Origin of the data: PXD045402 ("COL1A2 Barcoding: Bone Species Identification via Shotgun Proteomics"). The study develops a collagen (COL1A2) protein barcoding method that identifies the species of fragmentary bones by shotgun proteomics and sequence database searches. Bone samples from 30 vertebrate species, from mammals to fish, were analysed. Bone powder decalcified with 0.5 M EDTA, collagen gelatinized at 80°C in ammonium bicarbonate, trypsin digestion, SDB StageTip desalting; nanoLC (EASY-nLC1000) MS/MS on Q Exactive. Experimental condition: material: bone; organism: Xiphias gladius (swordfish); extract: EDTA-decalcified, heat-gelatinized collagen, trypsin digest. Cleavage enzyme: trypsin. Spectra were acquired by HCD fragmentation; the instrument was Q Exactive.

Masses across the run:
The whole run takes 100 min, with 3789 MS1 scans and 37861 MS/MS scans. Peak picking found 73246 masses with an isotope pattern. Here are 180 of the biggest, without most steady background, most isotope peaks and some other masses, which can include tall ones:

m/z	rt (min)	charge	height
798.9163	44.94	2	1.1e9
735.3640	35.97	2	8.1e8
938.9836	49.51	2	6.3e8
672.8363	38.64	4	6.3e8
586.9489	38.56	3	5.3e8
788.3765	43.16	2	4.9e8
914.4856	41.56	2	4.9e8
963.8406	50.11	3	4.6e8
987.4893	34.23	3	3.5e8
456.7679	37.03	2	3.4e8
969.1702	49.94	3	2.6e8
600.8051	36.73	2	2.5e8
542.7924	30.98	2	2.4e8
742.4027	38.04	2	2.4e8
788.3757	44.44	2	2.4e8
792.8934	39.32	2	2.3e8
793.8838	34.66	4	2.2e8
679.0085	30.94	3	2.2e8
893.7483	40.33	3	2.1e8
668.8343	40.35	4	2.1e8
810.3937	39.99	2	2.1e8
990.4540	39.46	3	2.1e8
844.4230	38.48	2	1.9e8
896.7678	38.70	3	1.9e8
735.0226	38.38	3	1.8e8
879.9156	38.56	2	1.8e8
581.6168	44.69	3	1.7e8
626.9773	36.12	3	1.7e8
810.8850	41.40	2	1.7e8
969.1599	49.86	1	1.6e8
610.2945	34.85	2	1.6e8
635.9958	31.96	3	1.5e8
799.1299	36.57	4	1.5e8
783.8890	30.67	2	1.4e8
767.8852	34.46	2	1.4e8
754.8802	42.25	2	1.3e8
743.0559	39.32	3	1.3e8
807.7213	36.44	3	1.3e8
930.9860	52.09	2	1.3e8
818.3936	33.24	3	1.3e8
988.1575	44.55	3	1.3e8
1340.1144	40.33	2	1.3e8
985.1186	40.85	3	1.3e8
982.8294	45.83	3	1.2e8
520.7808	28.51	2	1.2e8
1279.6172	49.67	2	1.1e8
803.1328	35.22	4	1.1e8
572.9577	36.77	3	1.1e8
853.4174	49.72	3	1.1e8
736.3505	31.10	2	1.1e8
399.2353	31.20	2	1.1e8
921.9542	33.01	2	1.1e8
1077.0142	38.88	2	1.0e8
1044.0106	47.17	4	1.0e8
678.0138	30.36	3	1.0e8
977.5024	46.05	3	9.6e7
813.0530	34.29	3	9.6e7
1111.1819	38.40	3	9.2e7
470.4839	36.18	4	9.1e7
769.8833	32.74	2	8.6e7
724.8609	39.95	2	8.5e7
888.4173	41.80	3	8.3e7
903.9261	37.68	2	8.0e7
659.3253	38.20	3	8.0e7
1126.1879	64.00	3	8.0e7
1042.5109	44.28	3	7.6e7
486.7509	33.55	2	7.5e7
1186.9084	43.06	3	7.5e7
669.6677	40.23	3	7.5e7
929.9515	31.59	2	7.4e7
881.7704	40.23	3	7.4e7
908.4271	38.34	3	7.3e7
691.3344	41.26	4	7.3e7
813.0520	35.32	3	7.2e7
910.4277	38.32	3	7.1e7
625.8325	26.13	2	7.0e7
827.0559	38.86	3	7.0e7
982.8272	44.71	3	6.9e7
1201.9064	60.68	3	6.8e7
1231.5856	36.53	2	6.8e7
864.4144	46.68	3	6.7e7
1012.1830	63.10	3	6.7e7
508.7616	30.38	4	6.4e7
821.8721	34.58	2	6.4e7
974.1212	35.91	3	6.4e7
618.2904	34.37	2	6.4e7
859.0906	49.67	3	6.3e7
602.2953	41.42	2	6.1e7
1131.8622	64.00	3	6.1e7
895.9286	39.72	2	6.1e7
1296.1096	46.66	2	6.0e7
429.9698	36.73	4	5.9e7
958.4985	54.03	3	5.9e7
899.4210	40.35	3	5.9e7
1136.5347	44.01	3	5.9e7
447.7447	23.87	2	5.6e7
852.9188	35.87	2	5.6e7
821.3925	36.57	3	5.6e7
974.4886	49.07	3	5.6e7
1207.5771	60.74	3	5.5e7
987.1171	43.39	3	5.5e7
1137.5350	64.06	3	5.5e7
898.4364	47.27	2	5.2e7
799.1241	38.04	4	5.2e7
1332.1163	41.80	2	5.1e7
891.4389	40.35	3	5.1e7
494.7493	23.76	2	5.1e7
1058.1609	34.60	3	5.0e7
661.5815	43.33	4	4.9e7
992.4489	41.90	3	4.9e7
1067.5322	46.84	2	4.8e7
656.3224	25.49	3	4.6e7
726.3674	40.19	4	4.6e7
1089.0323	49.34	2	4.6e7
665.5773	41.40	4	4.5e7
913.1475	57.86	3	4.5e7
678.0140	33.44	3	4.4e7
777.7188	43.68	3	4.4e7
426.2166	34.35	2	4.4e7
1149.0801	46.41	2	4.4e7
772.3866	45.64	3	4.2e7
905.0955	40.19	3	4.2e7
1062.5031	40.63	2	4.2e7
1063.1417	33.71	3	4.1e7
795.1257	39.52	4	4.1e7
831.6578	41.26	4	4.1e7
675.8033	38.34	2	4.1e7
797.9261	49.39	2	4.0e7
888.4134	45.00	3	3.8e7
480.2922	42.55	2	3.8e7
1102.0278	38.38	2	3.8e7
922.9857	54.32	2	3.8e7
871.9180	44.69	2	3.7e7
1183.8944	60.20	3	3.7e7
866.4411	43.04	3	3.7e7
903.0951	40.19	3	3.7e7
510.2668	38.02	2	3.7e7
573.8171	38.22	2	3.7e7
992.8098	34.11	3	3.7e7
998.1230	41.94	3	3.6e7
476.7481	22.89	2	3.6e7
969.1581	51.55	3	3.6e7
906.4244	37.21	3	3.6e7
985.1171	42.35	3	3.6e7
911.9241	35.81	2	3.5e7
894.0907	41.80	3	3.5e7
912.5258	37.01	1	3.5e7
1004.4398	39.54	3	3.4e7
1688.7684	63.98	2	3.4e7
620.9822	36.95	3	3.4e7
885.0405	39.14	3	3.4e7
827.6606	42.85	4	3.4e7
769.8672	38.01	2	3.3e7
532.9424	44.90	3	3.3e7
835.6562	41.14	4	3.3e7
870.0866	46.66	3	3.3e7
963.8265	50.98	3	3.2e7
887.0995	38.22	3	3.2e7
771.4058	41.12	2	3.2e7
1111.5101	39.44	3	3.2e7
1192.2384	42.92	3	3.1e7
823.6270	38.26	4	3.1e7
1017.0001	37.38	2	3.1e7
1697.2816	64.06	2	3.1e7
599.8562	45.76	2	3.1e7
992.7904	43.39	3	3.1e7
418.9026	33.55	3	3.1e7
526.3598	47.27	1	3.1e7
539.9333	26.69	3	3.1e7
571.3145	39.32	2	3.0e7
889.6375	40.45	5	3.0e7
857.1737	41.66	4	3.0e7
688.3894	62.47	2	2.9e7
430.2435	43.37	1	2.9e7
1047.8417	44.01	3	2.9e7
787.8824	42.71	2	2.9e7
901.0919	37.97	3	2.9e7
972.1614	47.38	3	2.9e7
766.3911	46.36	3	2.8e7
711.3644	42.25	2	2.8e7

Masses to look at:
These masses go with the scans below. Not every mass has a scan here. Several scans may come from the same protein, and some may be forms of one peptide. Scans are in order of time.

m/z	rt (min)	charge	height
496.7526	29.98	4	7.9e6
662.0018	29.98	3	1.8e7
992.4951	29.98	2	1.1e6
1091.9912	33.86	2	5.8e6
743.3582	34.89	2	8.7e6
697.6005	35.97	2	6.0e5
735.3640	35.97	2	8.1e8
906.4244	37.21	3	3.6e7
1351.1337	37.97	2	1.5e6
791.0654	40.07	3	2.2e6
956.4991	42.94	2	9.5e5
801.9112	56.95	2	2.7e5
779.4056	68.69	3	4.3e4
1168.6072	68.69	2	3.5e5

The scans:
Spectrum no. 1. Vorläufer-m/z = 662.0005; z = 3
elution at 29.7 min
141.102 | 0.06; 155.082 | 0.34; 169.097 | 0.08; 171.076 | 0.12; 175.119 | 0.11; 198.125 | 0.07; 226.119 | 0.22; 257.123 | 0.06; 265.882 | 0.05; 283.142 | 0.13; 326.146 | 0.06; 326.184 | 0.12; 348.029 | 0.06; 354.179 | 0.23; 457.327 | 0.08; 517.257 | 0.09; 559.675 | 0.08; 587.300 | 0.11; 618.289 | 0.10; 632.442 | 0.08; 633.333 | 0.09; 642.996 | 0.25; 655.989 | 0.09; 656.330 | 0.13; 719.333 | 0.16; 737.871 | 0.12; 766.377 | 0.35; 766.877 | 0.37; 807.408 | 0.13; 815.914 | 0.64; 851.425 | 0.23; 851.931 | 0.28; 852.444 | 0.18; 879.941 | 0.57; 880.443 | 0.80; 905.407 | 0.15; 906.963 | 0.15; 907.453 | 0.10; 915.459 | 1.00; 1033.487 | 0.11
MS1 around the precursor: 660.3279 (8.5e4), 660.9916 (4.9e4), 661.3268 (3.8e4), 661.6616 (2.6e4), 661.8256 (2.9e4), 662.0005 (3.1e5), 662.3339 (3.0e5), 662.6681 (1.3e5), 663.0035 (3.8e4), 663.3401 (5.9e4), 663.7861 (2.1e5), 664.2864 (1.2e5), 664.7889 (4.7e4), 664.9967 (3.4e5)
Labelled peaks:
* 766.88 = b17-H2O^2
* 766.38 = y15^2
* 155.08 = b2
* 354.18 = b5
* 226.12 = b3
* 719.33 = y7
* 905.41 = y9
* 283.14 = b4
* 326.18 = a5
* 737.87 = y14^2
* 1033.49 = y10
* 175.12 = y1
* 618.29 = y6
* 517.26 = y10^2
* 198.13 = a3
Matches:
1) GPAGAPGLRGDKGETGEAGER at M+2 (strong, 90%)
Source protein: Collagen type I alpha 1 (COL1A1, G9M6I5, Oreochromis niloticus)

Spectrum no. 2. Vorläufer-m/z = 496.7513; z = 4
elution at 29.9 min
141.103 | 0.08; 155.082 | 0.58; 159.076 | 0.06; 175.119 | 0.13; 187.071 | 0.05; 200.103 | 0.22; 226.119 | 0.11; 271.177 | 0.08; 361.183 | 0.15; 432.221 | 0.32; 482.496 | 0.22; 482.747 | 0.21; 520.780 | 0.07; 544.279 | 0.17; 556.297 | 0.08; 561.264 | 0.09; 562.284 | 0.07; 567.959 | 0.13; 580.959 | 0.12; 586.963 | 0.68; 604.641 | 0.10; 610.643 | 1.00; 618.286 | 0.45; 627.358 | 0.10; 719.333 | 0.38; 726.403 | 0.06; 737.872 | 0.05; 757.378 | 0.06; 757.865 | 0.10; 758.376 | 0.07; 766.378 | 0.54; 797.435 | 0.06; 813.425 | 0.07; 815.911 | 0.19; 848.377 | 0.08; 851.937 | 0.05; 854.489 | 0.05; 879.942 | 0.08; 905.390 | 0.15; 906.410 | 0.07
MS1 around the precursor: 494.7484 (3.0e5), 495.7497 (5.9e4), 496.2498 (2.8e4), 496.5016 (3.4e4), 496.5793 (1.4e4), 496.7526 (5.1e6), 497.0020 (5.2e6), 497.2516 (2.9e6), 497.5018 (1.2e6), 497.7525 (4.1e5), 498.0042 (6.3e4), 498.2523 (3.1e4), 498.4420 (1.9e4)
Labelled peaks:
* 155.08 = b2
* 766.38 = y15^2
* 618.29 = y6
* 719.33 = y7
* 432.22 = y4
* 200.10 = internal AGA
* 361.18 = y3
* 905.39 = y9
* 175.12 = y1
* 226.12 = b3
* 757.87 = y15-NH3^2
* 561.26 = y5
* 848.38 = y8
* 757.38 = y15-H2O^2
* 159.08 = internal TG
* 737.87 = y14^2
* 187.07 = internal GE
Matches:
1) GPAGAPGLRGDKGETGEAGER at M+2 (very strong, 99%)
Source protein: Collagen type I alpha 1 (COL1A1, G9M6I5, Oreochromis niloticus)

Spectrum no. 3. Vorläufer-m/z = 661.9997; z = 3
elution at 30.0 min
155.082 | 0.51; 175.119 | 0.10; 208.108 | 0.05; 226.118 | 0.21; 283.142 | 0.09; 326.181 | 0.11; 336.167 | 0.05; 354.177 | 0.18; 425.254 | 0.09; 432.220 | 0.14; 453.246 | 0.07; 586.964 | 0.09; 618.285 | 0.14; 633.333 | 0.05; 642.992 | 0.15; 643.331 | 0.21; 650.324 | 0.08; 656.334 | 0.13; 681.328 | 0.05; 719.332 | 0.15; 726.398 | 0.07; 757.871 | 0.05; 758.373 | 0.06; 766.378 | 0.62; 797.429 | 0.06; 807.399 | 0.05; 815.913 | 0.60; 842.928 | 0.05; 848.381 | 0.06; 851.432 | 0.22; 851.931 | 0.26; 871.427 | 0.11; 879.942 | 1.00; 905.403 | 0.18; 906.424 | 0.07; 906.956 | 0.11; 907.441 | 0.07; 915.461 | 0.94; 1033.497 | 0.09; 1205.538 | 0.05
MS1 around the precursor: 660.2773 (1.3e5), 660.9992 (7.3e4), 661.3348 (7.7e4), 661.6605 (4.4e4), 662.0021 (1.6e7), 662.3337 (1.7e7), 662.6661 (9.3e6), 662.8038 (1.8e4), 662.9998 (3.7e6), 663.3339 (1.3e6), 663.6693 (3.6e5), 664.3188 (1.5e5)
Labelled peaks:
* 766.38 = y15^2
* 155.08 = b2
* 226.12 = b3
* 905.40 = y9
* 354.18 = b5
* 719.33 = y7
* 432.22 = y4
* 618.29 = y6
* 326.18 = a5
* 175.12 = y1
* 283.14 = b4
* 1033.50 = y10
* 758.37 = y15-NH3^2+i
* 848.38 = y8
* 757.87 = y15-NH3^2
* 681.33 = y13^2
* 208.11 = b3-H2O
* 336.17 = b5-H2O
* 1205.54 = y12
Matches:
1) GPAGAPGLRGDKGETGEAGER at M+2 (very strong, 99%)
Source protein: Collagen type I alpha 1 (COL1A1, G9M6I5, Oreochromis niloticus)

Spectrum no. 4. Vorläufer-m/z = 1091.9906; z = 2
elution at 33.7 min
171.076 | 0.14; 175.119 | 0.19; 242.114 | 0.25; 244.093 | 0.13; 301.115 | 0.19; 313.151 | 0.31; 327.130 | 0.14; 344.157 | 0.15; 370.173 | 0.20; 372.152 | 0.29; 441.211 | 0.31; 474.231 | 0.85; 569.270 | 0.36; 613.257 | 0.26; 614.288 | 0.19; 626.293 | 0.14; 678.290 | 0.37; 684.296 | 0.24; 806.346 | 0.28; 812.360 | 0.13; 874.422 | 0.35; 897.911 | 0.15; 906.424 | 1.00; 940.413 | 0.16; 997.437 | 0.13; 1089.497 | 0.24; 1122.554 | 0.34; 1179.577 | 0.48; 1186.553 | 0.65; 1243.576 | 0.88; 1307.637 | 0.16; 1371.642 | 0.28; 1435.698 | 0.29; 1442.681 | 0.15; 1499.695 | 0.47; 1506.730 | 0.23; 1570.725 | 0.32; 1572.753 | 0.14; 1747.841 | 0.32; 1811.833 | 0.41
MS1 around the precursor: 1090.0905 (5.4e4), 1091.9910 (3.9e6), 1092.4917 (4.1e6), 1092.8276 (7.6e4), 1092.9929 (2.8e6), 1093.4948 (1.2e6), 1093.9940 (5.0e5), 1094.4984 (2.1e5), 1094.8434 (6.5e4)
Labelled peaks:
* 906.42 = y19^2
* 474.23 = y4
* 1811.83 = y19
* 678.29 = y6
* 874.42 = y19-CH4SO^2
* 1570.73 = y16
* 1747.84 = y19-CH4SO
* 313.15 = internal AGAP(+15.99)
* 372.15 = b5
* 806.35 = y7
* 613.26 = b8
* 242.11 = internal GAP(+15.99)
* 1506.73 = y16-CH4SO
* 370.17 = internal PGSQ
* 175.12 = y1
* 614.29 = y6-CH4SO
* 301.12 = b4
* 344.16 = y3-NH3
* 897.91 = y19-NH3^2
* 244.09 = b3
Matches:
1) GDAGAP(+15.99)GAPGSQGAPGLQGM(+15.99)P(+15.99)GER (very weak, 35%)
2) another sequence or form (moderate, 65%)
Source protein: Collagen alpha-1(I) chain (COL1A1, P02453, Bos taurus), if the peptide is right

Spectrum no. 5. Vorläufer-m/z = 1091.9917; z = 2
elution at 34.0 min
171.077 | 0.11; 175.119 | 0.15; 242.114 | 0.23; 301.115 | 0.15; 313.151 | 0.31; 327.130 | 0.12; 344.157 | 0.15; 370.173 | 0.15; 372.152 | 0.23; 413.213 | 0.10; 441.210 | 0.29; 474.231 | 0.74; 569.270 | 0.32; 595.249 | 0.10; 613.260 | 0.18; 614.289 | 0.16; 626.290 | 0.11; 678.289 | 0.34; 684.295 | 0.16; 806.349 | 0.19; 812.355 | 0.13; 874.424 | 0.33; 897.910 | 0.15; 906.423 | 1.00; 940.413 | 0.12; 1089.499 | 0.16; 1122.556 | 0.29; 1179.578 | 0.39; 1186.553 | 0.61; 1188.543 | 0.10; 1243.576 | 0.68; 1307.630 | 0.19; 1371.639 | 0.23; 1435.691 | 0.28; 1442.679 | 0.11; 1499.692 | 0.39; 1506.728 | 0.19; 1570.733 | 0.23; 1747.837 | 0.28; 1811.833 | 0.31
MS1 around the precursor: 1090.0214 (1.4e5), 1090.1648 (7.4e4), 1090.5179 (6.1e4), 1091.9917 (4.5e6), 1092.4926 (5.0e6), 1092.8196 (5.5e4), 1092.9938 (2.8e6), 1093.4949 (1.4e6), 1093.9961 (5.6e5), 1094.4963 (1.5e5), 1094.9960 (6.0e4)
Labelled peaks:
* 906.42 = y19^2
* 474.23 = y4
* 678.29 = y6
* 874.42 = y19-CH4SO^2
* 1811.83 = y19
* 313.15 = internal AGAP(+15.99)
* 1747.84 = y19-CH4SO
* 372.15 = b5
* 1570.73 = y16
* 242.11 = internal GAP(+15.99)
* 1506.73 = y16-CH4SO
* 806.35 = y7
* 613.26 = b8
* 614.29 = y6-CH4SO
* 344.16 = y3-NH3
* 370.17 = internal PGSQ
* 897.91 = y19-NH3^2
* 301.12 = b4
* 175.12 = y1
* 595.25 = b8-H2O
Matches:
1) GDAGAP(+15.99)GAPGSQGAPGLQGM(+15.99)P(+15.99)GER (weak, 40%)
2) another sequence or form (weak, 60%)
Source protein: Collagen alpha-1(I) chain (COL1A1, P02453, Bos taurus), if the peptide is right

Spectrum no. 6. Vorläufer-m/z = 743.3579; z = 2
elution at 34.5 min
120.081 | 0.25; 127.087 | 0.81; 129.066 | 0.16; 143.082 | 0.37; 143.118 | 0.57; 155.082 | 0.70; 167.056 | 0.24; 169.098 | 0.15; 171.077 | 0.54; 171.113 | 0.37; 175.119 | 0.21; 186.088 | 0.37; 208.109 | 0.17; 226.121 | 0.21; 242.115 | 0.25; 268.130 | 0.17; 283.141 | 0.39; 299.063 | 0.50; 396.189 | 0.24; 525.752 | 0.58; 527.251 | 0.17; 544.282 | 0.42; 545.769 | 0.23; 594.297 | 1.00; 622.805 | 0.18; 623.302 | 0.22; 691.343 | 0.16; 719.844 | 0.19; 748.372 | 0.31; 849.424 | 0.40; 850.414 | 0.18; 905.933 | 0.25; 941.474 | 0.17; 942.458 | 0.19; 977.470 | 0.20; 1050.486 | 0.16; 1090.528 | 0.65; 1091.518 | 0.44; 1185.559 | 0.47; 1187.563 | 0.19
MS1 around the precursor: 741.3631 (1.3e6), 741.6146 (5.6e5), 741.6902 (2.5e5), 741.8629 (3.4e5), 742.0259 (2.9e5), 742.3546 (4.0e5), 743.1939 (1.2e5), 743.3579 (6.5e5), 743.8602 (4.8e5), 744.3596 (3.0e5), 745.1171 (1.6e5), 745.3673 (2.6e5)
Labelled peaks:
* 594.30 = y13^2
* 127.09 = internal GP-CO
* 155.08 = internal GP
* 1090.53 = y12
* 171.08 = b2
* 544.28 = y6
* 849.42 = y9
* 143.08 = a2
* 748.37 = y8
* 242.12 = b3
* 120.08 = F immonium
* 396.19 = b5
* 545.77 = y12^2
* 623.30 = y14^2+i
* 226.12 = internal AGP
* 175.12 = y1
* 977.47 = y11
* 1187.56 = y13
* 622.81 = y14^2
* 268.13 = internal GPP(+15.99)
* 527.25 = y6-NH3
* 129.07 = internal AG
* 691.34 = y7
Matches:
1) GP(+15.99)AGPP(+15.99)GATGFP(+15.99)GAAGR (weak, 55%)
2) GPAGP(+15.99)P(+15.99)GATGFP(+15.99)GAAGR (very weak, 20%)
3) another sequence or form (very weak, 25%)
Source protein: Collagen type I alpha 1 (COL1A1, G9M6I5, Oreochromis niloticus), if the peptide is right

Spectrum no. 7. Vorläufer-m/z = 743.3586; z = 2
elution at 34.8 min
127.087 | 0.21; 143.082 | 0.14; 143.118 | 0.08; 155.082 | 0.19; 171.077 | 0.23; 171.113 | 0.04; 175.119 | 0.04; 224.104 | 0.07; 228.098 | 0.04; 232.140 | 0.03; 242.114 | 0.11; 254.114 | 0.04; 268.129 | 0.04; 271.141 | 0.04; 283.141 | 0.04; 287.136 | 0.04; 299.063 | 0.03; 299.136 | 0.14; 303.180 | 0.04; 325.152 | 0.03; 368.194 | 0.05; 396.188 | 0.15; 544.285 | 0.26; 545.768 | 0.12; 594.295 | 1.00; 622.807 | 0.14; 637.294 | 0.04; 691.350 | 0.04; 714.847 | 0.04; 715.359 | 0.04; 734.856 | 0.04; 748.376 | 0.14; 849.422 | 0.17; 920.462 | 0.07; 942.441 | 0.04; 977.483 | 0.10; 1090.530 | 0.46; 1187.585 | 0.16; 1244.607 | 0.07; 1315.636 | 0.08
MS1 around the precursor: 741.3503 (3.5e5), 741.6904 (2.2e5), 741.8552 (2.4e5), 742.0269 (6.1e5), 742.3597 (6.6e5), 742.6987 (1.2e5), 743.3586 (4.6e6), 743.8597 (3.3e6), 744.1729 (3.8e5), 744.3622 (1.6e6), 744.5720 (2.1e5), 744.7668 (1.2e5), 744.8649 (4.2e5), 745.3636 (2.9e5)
Labelled peaks:
* 594.30 = y13^2
* 1090.53 = y12
* 544.29 = y6
* 171.08 = b2
* 127.09 = internal GP-CO
* 155.08 = internal GP
* 849.42 = y9
* 1187.59 = y13
* 396.19 = b5
* 748.38 = y8
* 143.08 = a2
* 299.14 = b4
* 622.81 = y14^2
* 545.77 = y12^2
* 242.11 = b3
* 977.48 = y11
* 1315.64 = y15
* 224.10 = b3-H2O
* 920.46 = y10
* 1244.61 = y14
* 368.19 = a5
* 691.35 = y7
* 942.44 = b11
* 268.13 = internal GPP(+15.99)
* 271.14 = a4
* 303.18 = y3
* 287.14 = internal GATG
* 637.29 = b8
* 714.85 = y16^2
* 175.12 = y1
* 232.14 = y2
* 325.15 = internal GPP(+15.99)G
Matches:
1) GP(+15.99)AGPP(+15.99)GATGFP(+15.99)GAAGR (moderate, 75%)
2) another sequence or form (very weak, 25%)
Source protein: Collagen type I alpha 1 (COL1A1, G9M6I5, Oreochromis niloticus), if the peptide is right

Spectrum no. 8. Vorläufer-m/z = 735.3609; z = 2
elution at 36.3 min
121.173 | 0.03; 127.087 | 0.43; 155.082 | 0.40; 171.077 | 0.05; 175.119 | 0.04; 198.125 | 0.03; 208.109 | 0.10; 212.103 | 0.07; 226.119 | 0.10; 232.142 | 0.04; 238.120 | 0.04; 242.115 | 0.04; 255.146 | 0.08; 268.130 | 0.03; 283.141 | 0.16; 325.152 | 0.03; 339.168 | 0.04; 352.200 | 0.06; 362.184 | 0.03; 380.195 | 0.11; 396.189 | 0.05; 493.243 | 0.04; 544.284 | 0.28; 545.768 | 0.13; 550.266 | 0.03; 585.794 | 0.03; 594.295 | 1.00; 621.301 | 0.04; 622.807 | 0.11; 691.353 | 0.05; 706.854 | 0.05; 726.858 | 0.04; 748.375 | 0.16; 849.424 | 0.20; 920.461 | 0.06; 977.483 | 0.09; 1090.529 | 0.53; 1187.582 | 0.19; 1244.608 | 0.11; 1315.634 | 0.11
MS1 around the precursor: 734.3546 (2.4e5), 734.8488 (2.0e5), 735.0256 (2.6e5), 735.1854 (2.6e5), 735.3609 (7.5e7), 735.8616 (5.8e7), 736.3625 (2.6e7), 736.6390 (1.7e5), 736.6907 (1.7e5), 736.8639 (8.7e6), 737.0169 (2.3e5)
Labelled peaks:
* 594.30 = y13^2
* 1090.53 = y12
* 127.09 = a2
* 155.08 = b2
* 544.28 = y6
* 849.42 = y9
* 1187.58 = y13
* 283.14 = b4
* 748.38 = y8
* 545.77 = y12^2
* 622.81 = y14^2
* 380.20 = b5
* 1315.63 = y15
* 1244.61 = y14
* 226.12 = b3
* 208.11 = b3-H2O
* 977.48 = y11
* 255.15 = a4
* 920.46 = y10
* 352.20 = a5
* 171.08 = internal P(+15.99)G
* 691.35 = y7
* 706.85 = y16^2
* 339.17 = internal AGPP(+15.99)
* 242.12 = internal P(+15.99)GA
* 175.12 = y1
* 726.86 = precursor-NH3^2
* 493.24 = b6
* 232.14 = y2
* 621.30 = b8
* 325.15 = internal GPP(+15.99)G
* 362.18 = b5-H2O
* 268.13 = internal GPP(+15.99)
* 198.13 = a3
* 550.27 = b7
Matches:
1) GPAGPP(+15.99)GATGFP(+15.99)GAAGR (moderate, 75%)
2) another sequence or form (very weak, 25%)
Source protein: Collagen type I alpha 1 (COL1A1, G9M6I5, Oreochromis niloticus), if the peptide is right

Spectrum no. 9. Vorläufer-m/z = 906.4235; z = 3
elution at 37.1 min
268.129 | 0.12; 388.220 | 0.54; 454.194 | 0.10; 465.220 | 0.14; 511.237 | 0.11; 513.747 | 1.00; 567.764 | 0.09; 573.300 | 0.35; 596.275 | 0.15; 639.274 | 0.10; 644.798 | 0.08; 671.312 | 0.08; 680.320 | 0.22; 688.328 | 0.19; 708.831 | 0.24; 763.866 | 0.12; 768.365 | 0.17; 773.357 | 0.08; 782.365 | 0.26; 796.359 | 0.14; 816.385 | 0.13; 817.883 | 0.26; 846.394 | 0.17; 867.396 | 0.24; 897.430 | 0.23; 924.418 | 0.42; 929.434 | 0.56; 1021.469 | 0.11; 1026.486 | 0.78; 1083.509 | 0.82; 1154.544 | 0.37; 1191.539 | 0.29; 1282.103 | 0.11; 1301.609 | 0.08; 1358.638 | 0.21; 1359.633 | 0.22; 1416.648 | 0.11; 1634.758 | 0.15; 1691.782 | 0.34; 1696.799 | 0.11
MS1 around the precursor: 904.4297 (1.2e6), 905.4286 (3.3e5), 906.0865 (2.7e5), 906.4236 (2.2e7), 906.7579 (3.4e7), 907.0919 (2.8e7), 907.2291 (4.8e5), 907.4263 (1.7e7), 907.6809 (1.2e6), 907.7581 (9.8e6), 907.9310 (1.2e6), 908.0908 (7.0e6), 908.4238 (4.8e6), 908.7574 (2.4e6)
Labelled peaks:
* 513.75 = y11^2
* 1083.51 = y12
* 1026.49 = y11
* 929.43 = y10
* 388.22 = y4
* 924.42 = b10
* 1154.54 = y13
* 573.30 = y6
* 1691.78 = b19
* 1191.54 = b13
* 782.37 = b17^2
* 817.88 = b18^2
* 708.83 = b16^2
* 867.40 = b9
* 897.43 = y20^2
* 680.32 = b15^2
* 1359.63 = b15
* 1358.64 = y15
* 688.33 = y7
* 846.39 = b19^2
* 768.37 = a8
* 1634.76 = b18
* 596.28 = b13^2
* 796.36 = b8
* 465.22 = y10^2
* 816.39 = y9
* 268.13 = b3
* 763.87 = y17^2
* 1416.65 = b16
* 1282.10 = y28^2
* 1696.80 = y19
* 511.24 = b11^2
* 1021.47 = b11
* 454.19 = b5
* 567.76 = b12^2
* 1301.61 = y14
* 773.36 = b17-H2O^2
* 644.80 = b14^2
Matches:
1) GPP(+15.99)GERGEAGPP(+15.99)GPAGFAGPP(+15.99)GADGQP(+15.99)GAK (moderate, 70%)
2) another sequence or form (very weak, 30%)
Source protein: Collagen type I alpha 1 (COL1A1, G9M6I5, Oreochromis niloticus), if the peptide is right

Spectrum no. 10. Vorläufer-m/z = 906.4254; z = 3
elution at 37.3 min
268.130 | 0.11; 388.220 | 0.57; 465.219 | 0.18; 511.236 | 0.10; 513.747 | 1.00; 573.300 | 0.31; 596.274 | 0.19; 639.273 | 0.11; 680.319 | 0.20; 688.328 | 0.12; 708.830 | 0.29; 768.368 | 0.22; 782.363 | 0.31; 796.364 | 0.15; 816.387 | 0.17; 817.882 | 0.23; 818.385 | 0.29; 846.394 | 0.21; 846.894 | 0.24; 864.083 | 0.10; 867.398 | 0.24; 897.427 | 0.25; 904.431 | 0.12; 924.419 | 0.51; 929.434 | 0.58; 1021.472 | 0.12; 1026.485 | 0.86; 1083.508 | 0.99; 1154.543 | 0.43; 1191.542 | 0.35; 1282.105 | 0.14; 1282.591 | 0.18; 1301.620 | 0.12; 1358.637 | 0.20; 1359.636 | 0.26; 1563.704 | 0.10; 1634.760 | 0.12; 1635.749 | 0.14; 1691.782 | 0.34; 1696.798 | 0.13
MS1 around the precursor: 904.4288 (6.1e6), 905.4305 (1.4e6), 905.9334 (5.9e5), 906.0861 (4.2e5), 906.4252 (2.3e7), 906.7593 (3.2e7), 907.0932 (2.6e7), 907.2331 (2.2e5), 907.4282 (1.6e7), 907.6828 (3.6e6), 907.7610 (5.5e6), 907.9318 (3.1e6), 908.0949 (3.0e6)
Labelled peaks:
* 513.75 = y11^2
* 1083.51 = y12
* 1026.49 = y11
* 929.43 = y10
* 388.22 = y4
* 924.42 = b10
* 1154.54 = y13
* 1191.54 = b13
* 1691.78 = b19
* 573.30 = y6
* 782.36 = b17^2
* 818.39 = b18^2+i
* 708.83 = b16^2
* 1359.64 = b15
* 897.43 = y20^2
* 867.40 = b9
* 846.89 = b19^2+i
* 817.88 = b18^2
* 768.37 = a8
* 846.39 = b19^2
* 680.32 = b15^2
* 1358.64 = y15
* 596.27 = b13^2
* 465.22 = y10^2
* 816.39 = y9
* 796.36 = b8
* 1635.75 = b18+i
* 1282.11 = y28^2
* 1696.80 = y19
* 688.33 = y7
* 1634.76 = b18
* 1021.47 = b11
* 1301.62 = y14
* 268.13 = b3
* 511.24 = b11^2
Matches:
1) GPP(+15.99)GERGEAGPP(+15.99)GPAGFAGPP(+15.99)GADGQP(+15.99)GAK (moderate, 70%)
2) another sequence or form (very weak, 30%)
Source protein: Collagen type I alpha 1 (COL1A1, G9M6I5, Oreochromis niloticus), if the peptide is right

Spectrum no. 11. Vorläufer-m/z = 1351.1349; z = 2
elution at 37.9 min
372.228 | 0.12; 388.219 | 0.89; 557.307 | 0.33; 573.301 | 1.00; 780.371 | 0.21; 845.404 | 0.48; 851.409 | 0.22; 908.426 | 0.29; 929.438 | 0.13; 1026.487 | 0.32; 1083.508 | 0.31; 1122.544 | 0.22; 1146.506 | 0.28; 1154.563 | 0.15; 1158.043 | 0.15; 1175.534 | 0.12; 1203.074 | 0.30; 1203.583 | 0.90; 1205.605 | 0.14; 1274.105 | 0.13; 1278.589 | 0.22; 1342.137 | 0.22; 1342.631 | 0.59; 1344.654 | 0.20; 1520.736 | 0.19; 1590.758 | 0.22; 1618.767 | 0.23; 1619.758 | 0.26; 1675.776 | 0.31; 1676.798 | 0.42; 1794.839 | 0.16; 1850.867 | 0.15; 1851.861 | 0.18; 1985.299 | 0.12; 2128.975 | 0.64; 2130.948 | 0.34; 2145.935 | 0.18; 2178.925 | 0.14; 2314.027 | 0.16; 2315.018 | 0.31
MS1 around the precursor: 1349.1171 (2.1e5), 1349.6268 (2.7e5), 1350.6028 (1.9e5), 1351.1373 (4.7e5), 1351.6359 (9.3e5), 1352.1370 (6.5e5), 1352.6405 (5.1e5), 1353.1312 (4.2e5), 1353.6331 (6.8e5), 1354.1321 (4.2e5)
Labelled peaks:
* 573.30 = y6
* 388.22 = y4
* 2128.98 = b24
* 1342.63 = precursor-NH3^2
* 1026.49 = y11
* 1083.51 = y12
* 2315.02 = b26+i
* 1675.78 = b19
* 908.43 = b10
* 1619.76 = b18+i
* 1618.77 = b18
* 1342.14 = precursor-H2O^2
* 851.41 = b9
* 780.37 = b8
* 1851.86 = y21+i
* 2314.03 = b26
* 1850.87 = y21
* 1154.56 = y13
* 1274.11 = y28^2
* 929.44 = y10
* 1175.53 = b13
Matches:
1) GPPGERGEAGPP(+15.99)GPAGFAGPP(+15.99)GADGQP(+15.99)GAK (very weak, 35%)
2) another sequence or form (moderate, 65%)
Source protein: Collagen type I alpha 1 (COL1A1, G9M6I5, Oreochromis niloticus), if the peptide is right

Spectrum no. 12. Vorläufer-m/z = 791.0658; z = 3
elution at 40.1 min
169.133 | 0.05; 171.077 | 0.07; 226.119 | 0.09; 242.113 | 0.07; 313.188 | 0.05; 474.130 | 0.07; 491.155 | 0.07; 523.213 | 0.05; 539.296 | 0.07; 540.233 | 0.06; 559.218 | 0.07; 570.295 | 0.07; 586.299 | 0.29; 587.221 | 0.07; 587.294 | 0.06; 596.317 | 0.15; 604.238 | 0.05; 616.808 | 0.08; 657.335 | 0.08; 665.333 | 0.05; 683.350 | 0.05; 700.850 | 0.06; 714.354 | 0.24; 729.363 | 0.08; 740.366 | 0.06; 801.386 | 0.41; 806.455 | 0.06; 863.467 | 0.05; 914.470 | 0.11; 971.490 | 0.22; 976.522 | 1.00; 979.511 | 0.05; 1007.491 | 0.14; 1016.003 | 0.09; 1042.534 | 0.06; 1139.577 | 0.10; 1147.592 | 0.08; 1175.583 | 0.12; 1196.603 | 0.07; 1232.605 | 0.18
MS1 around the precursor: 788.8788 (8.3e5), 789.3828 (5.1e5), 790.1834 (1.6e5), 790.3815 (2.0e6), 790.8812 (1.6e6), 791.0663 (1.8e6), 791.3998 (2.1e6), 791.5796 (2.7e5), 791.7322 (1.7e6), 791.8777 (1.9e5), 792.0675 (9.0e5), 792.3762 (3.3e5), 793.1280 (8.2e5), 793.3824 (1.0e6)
Labelled peaks: none made
Matches: unidentified

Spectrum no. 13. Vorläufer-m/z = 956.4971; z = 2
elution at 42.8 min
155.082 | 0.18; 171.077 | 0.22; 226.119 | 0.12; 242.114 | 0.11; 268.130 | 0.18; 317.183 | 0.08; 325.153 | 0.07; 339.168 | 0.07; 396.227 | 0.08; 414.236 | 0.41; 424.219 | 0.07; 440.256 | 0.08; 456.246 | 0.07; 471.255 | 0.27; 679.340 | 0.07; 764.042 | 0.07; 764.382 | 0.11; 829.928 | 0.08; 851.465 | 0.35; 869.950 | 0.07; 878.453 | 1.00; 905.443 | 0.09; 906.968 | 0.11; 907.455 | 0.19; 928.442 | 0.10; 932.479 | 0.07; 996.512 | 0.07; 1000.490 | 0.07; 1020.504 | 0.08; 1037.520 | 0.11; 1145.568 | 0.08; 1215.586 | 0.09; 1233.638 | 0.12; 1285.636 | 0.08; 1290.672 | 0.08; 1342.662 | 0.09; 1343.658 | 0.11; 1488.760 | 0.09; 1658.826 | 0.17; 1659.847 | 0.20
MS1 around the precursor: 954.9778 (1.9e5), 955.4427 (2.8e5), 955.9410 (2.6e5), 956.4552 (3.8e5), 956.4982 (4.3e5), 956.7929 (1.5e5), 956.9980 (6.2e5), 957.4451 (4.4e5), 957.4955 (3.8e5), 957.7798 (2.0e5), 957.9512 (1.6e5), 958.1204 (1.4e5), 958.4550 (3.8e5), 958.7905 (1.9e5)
Labelled peaks:
* 878.45 = y19^2
* 414.24 = y4
* 851.47 = y9
* 471.26 = y5
* 171.08 = internal P(+15.99)G
* 155.08 = internal GP
* 268.13 = internal GPP(+15.99)
* 1658.83 = y18
* 1233.64 = y13
* 764.38 = y17-H2O^2
* 1037.52 = y11
* 906.97 = y20^2
* 1488.76 = y16
* 317.18 = y3
* 829.93 = y18^2
* 1020.50 = y11-NH3
* 1290.67 = y14
* 325.15 = internal GPP(+15.99)G
* 932.48 = b11
* 424.22 = b5
* 679.34 = b8
* 869.95 = y19-NH3^2
Matches:
1) VGPP(+15.99)GPTGPVGEP(+15.99)GPLGPP(+15.99)GK (moderate, 70%)
2) VGPP(+15.99)GPTGPVGEPGP(+15.99)LGPP(+15.99)GK (very weak, 5%)
3) another sequence or form (very weak, 25%)
Source protein: Collagen, type V, alpha 2a (A0A3B4TY82, Seriola dumerili), if the peptide is right

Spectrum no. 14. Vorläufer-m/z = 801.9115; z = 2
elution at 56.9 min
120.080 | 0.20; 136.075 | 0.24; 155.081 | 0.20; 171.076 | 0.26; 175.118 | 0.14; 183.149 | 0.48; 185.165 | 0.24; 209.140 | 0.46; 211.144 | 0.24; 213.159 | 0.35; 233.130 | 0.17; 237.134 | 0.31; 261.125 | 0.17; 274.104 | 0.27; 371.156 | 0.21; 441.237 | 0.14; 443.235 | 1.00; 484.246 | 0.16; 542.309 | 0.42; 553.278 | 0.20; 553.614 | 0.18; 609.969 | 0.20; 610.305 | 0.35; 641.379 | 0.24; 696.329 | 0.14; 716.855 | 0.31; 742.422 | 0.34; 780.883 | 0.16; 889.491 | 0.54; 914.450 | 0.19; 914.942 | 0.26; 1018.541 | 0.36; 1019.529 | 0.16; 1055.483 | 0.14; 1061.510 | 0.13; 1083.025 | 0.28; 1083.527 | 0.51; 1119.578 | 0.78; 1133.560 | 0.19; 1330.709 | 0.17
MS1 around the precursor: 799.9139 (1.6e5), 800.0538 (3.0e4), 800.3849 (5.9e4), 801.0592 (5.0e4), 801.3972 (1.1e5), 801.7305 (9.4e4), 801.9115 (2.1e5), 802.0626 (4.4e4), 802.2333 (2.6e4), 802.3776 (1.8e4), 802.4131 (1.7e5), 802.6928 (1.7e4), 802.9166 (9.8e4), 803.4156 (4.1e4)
Labelled peaks:
* 443.24 = y4
* 1119.58 = y10
* 889.49 = y8
* 183.15 = internal PI-CO
* 542.31 = y5
* 1018.54 = y9
* 742.42 = y7
* 274.10 = b3
* 211.14 = internal PI
* 641.38 = y6
* 371.16 = b4
* 120.08 = F immonium
* 155.08 = internal PG
* 484.25 = b5
* 441.24 = internal PITE
* 175.12 = y1
* 696.33 = b7-H2O
* 1061.51 = b10
Matches:
1) TGDPITEFTVVPGNR (very strong, 99%)
Source protein: Collagen alpha-1(XII) chain (A0A3B4UC26, Seriola dumerili)

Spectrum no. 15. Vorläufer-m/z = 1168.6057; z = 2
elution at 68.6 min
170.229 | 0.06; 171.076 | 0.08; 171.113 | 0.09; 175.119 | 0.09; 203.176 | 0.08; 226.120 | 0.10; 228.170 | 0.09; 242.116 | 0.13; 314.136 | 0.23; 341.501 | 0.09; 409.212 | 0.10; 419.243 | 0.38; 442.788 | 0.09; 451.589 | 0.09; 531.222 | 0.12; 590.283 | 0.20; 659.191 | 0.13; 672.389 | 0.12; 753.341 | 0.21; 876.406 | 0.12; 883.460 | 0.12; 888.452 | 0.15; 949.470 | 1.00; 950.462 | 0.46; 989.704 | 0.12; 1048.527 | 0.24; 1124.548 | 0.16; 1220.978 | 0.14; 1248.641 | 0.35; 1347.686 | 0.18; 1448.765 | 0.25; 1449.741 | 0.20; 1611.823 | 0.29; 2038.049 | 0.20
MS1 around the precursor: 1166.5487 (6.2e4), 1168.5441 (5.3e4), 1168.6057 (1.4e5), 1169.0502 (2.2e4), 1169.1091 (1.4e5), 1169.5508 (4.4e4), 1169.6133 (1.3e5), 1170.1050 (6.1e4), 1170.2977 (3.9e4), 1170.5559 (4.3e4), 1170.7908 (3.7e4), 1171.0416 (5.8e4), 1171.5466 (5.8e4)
Labelled peaks:
* 949.47 = y9
* 1248.64 = y12
* 1611.82 = y15
* 1448.77 = y14
* 1048.53 = y10
* 314.14 = internal PDT
* 753.34 = y7
* 2038.05 = y19
* 590.28 = y6
* 888.45 = b8
* 226.12 = internal QP
* 171.11 = b2
Matches:
1) GLQPDTLYTVSLVPVYAEGEGK (strong, 90%)
Source protein: Collagen alpha-1(XII) chain (A0A3B4UC26, Seriola dumerili)

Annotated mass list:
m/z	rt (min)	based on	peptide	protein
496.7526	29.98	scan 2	GPAGAPGLRGDKGETGEAGER at M+2	COL1A1
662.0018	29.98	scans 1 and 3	GPAGAPGLRGDKGETGEAGER at M+2	COL1A1
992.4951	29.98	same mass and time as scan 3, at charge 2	GPAGAPGLRGDKGETGEAGER at M+2	COL1A1
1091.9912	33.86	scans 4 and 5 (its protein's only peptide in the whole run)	GDAGAP(+15.99)GAPGSQGAPGLQGM(+15.99)P(+15.99)GER (only a guess)	COL1A1, if the peptide is right (rests on one peptide)
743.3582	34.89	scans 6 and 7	GP(+15.99)AGPP(+15.99)GATGFP(+15.99)GAAGR (uncertain)	COL1A1, if the peptide is right
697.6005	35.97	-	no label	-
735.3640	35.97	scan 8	GPAGPP(+15.99)GATGFP(+15.99)GAAGR (uncertain)	COL1A1, if the peptide is right
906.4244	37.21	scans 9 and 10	GPP(+15.99)GERGEAGPP(+15.99)GPAGFAGPP(+15.99)GADGQP(+15.99)GAK (uncertain)	COL1A1, if the peptide is right
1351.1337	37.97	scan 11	GPPGERGEAGPP(+15.99)GPAGFAGPP(+15.99)GADGQP(+15.99)GAK (only a guess)	COL1A1, if the peptide is right
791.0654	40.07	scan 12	no label	-
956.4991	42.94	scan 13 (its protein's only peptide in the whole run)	VGPP(+15.99)GPTGPVGEP(+15.99)GPLGPP(+15.99)GK (uncertain)	Collagen, type V, alpha 2a (A0A3B4TY82), if the peptide is right (rests on one peptide)
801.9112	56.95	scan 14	TGDPITEFTVVPGNR	Collagen alpha-1(XII) chain (A0A3B4UC26)
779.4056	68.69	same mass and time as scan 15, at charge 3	GLQPDTLYTVSLVPVYAEGEGK	Collagen alpha-1(XII) chain (A0A3B4UC26)
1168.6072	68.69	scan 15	GLQPDTLYTVSLVPVYAEGEGK	Collagen alpha-1(XII) chain (A0A3B4UC26)

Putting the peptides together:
- Scans 14 and 15: 2 peptides of Collagen alpha-1(XII) chain (A0A3B4UC26, Seriola dumerili). These scans cover residues 1836-1857 and 2501-2515 of its 3403 residues.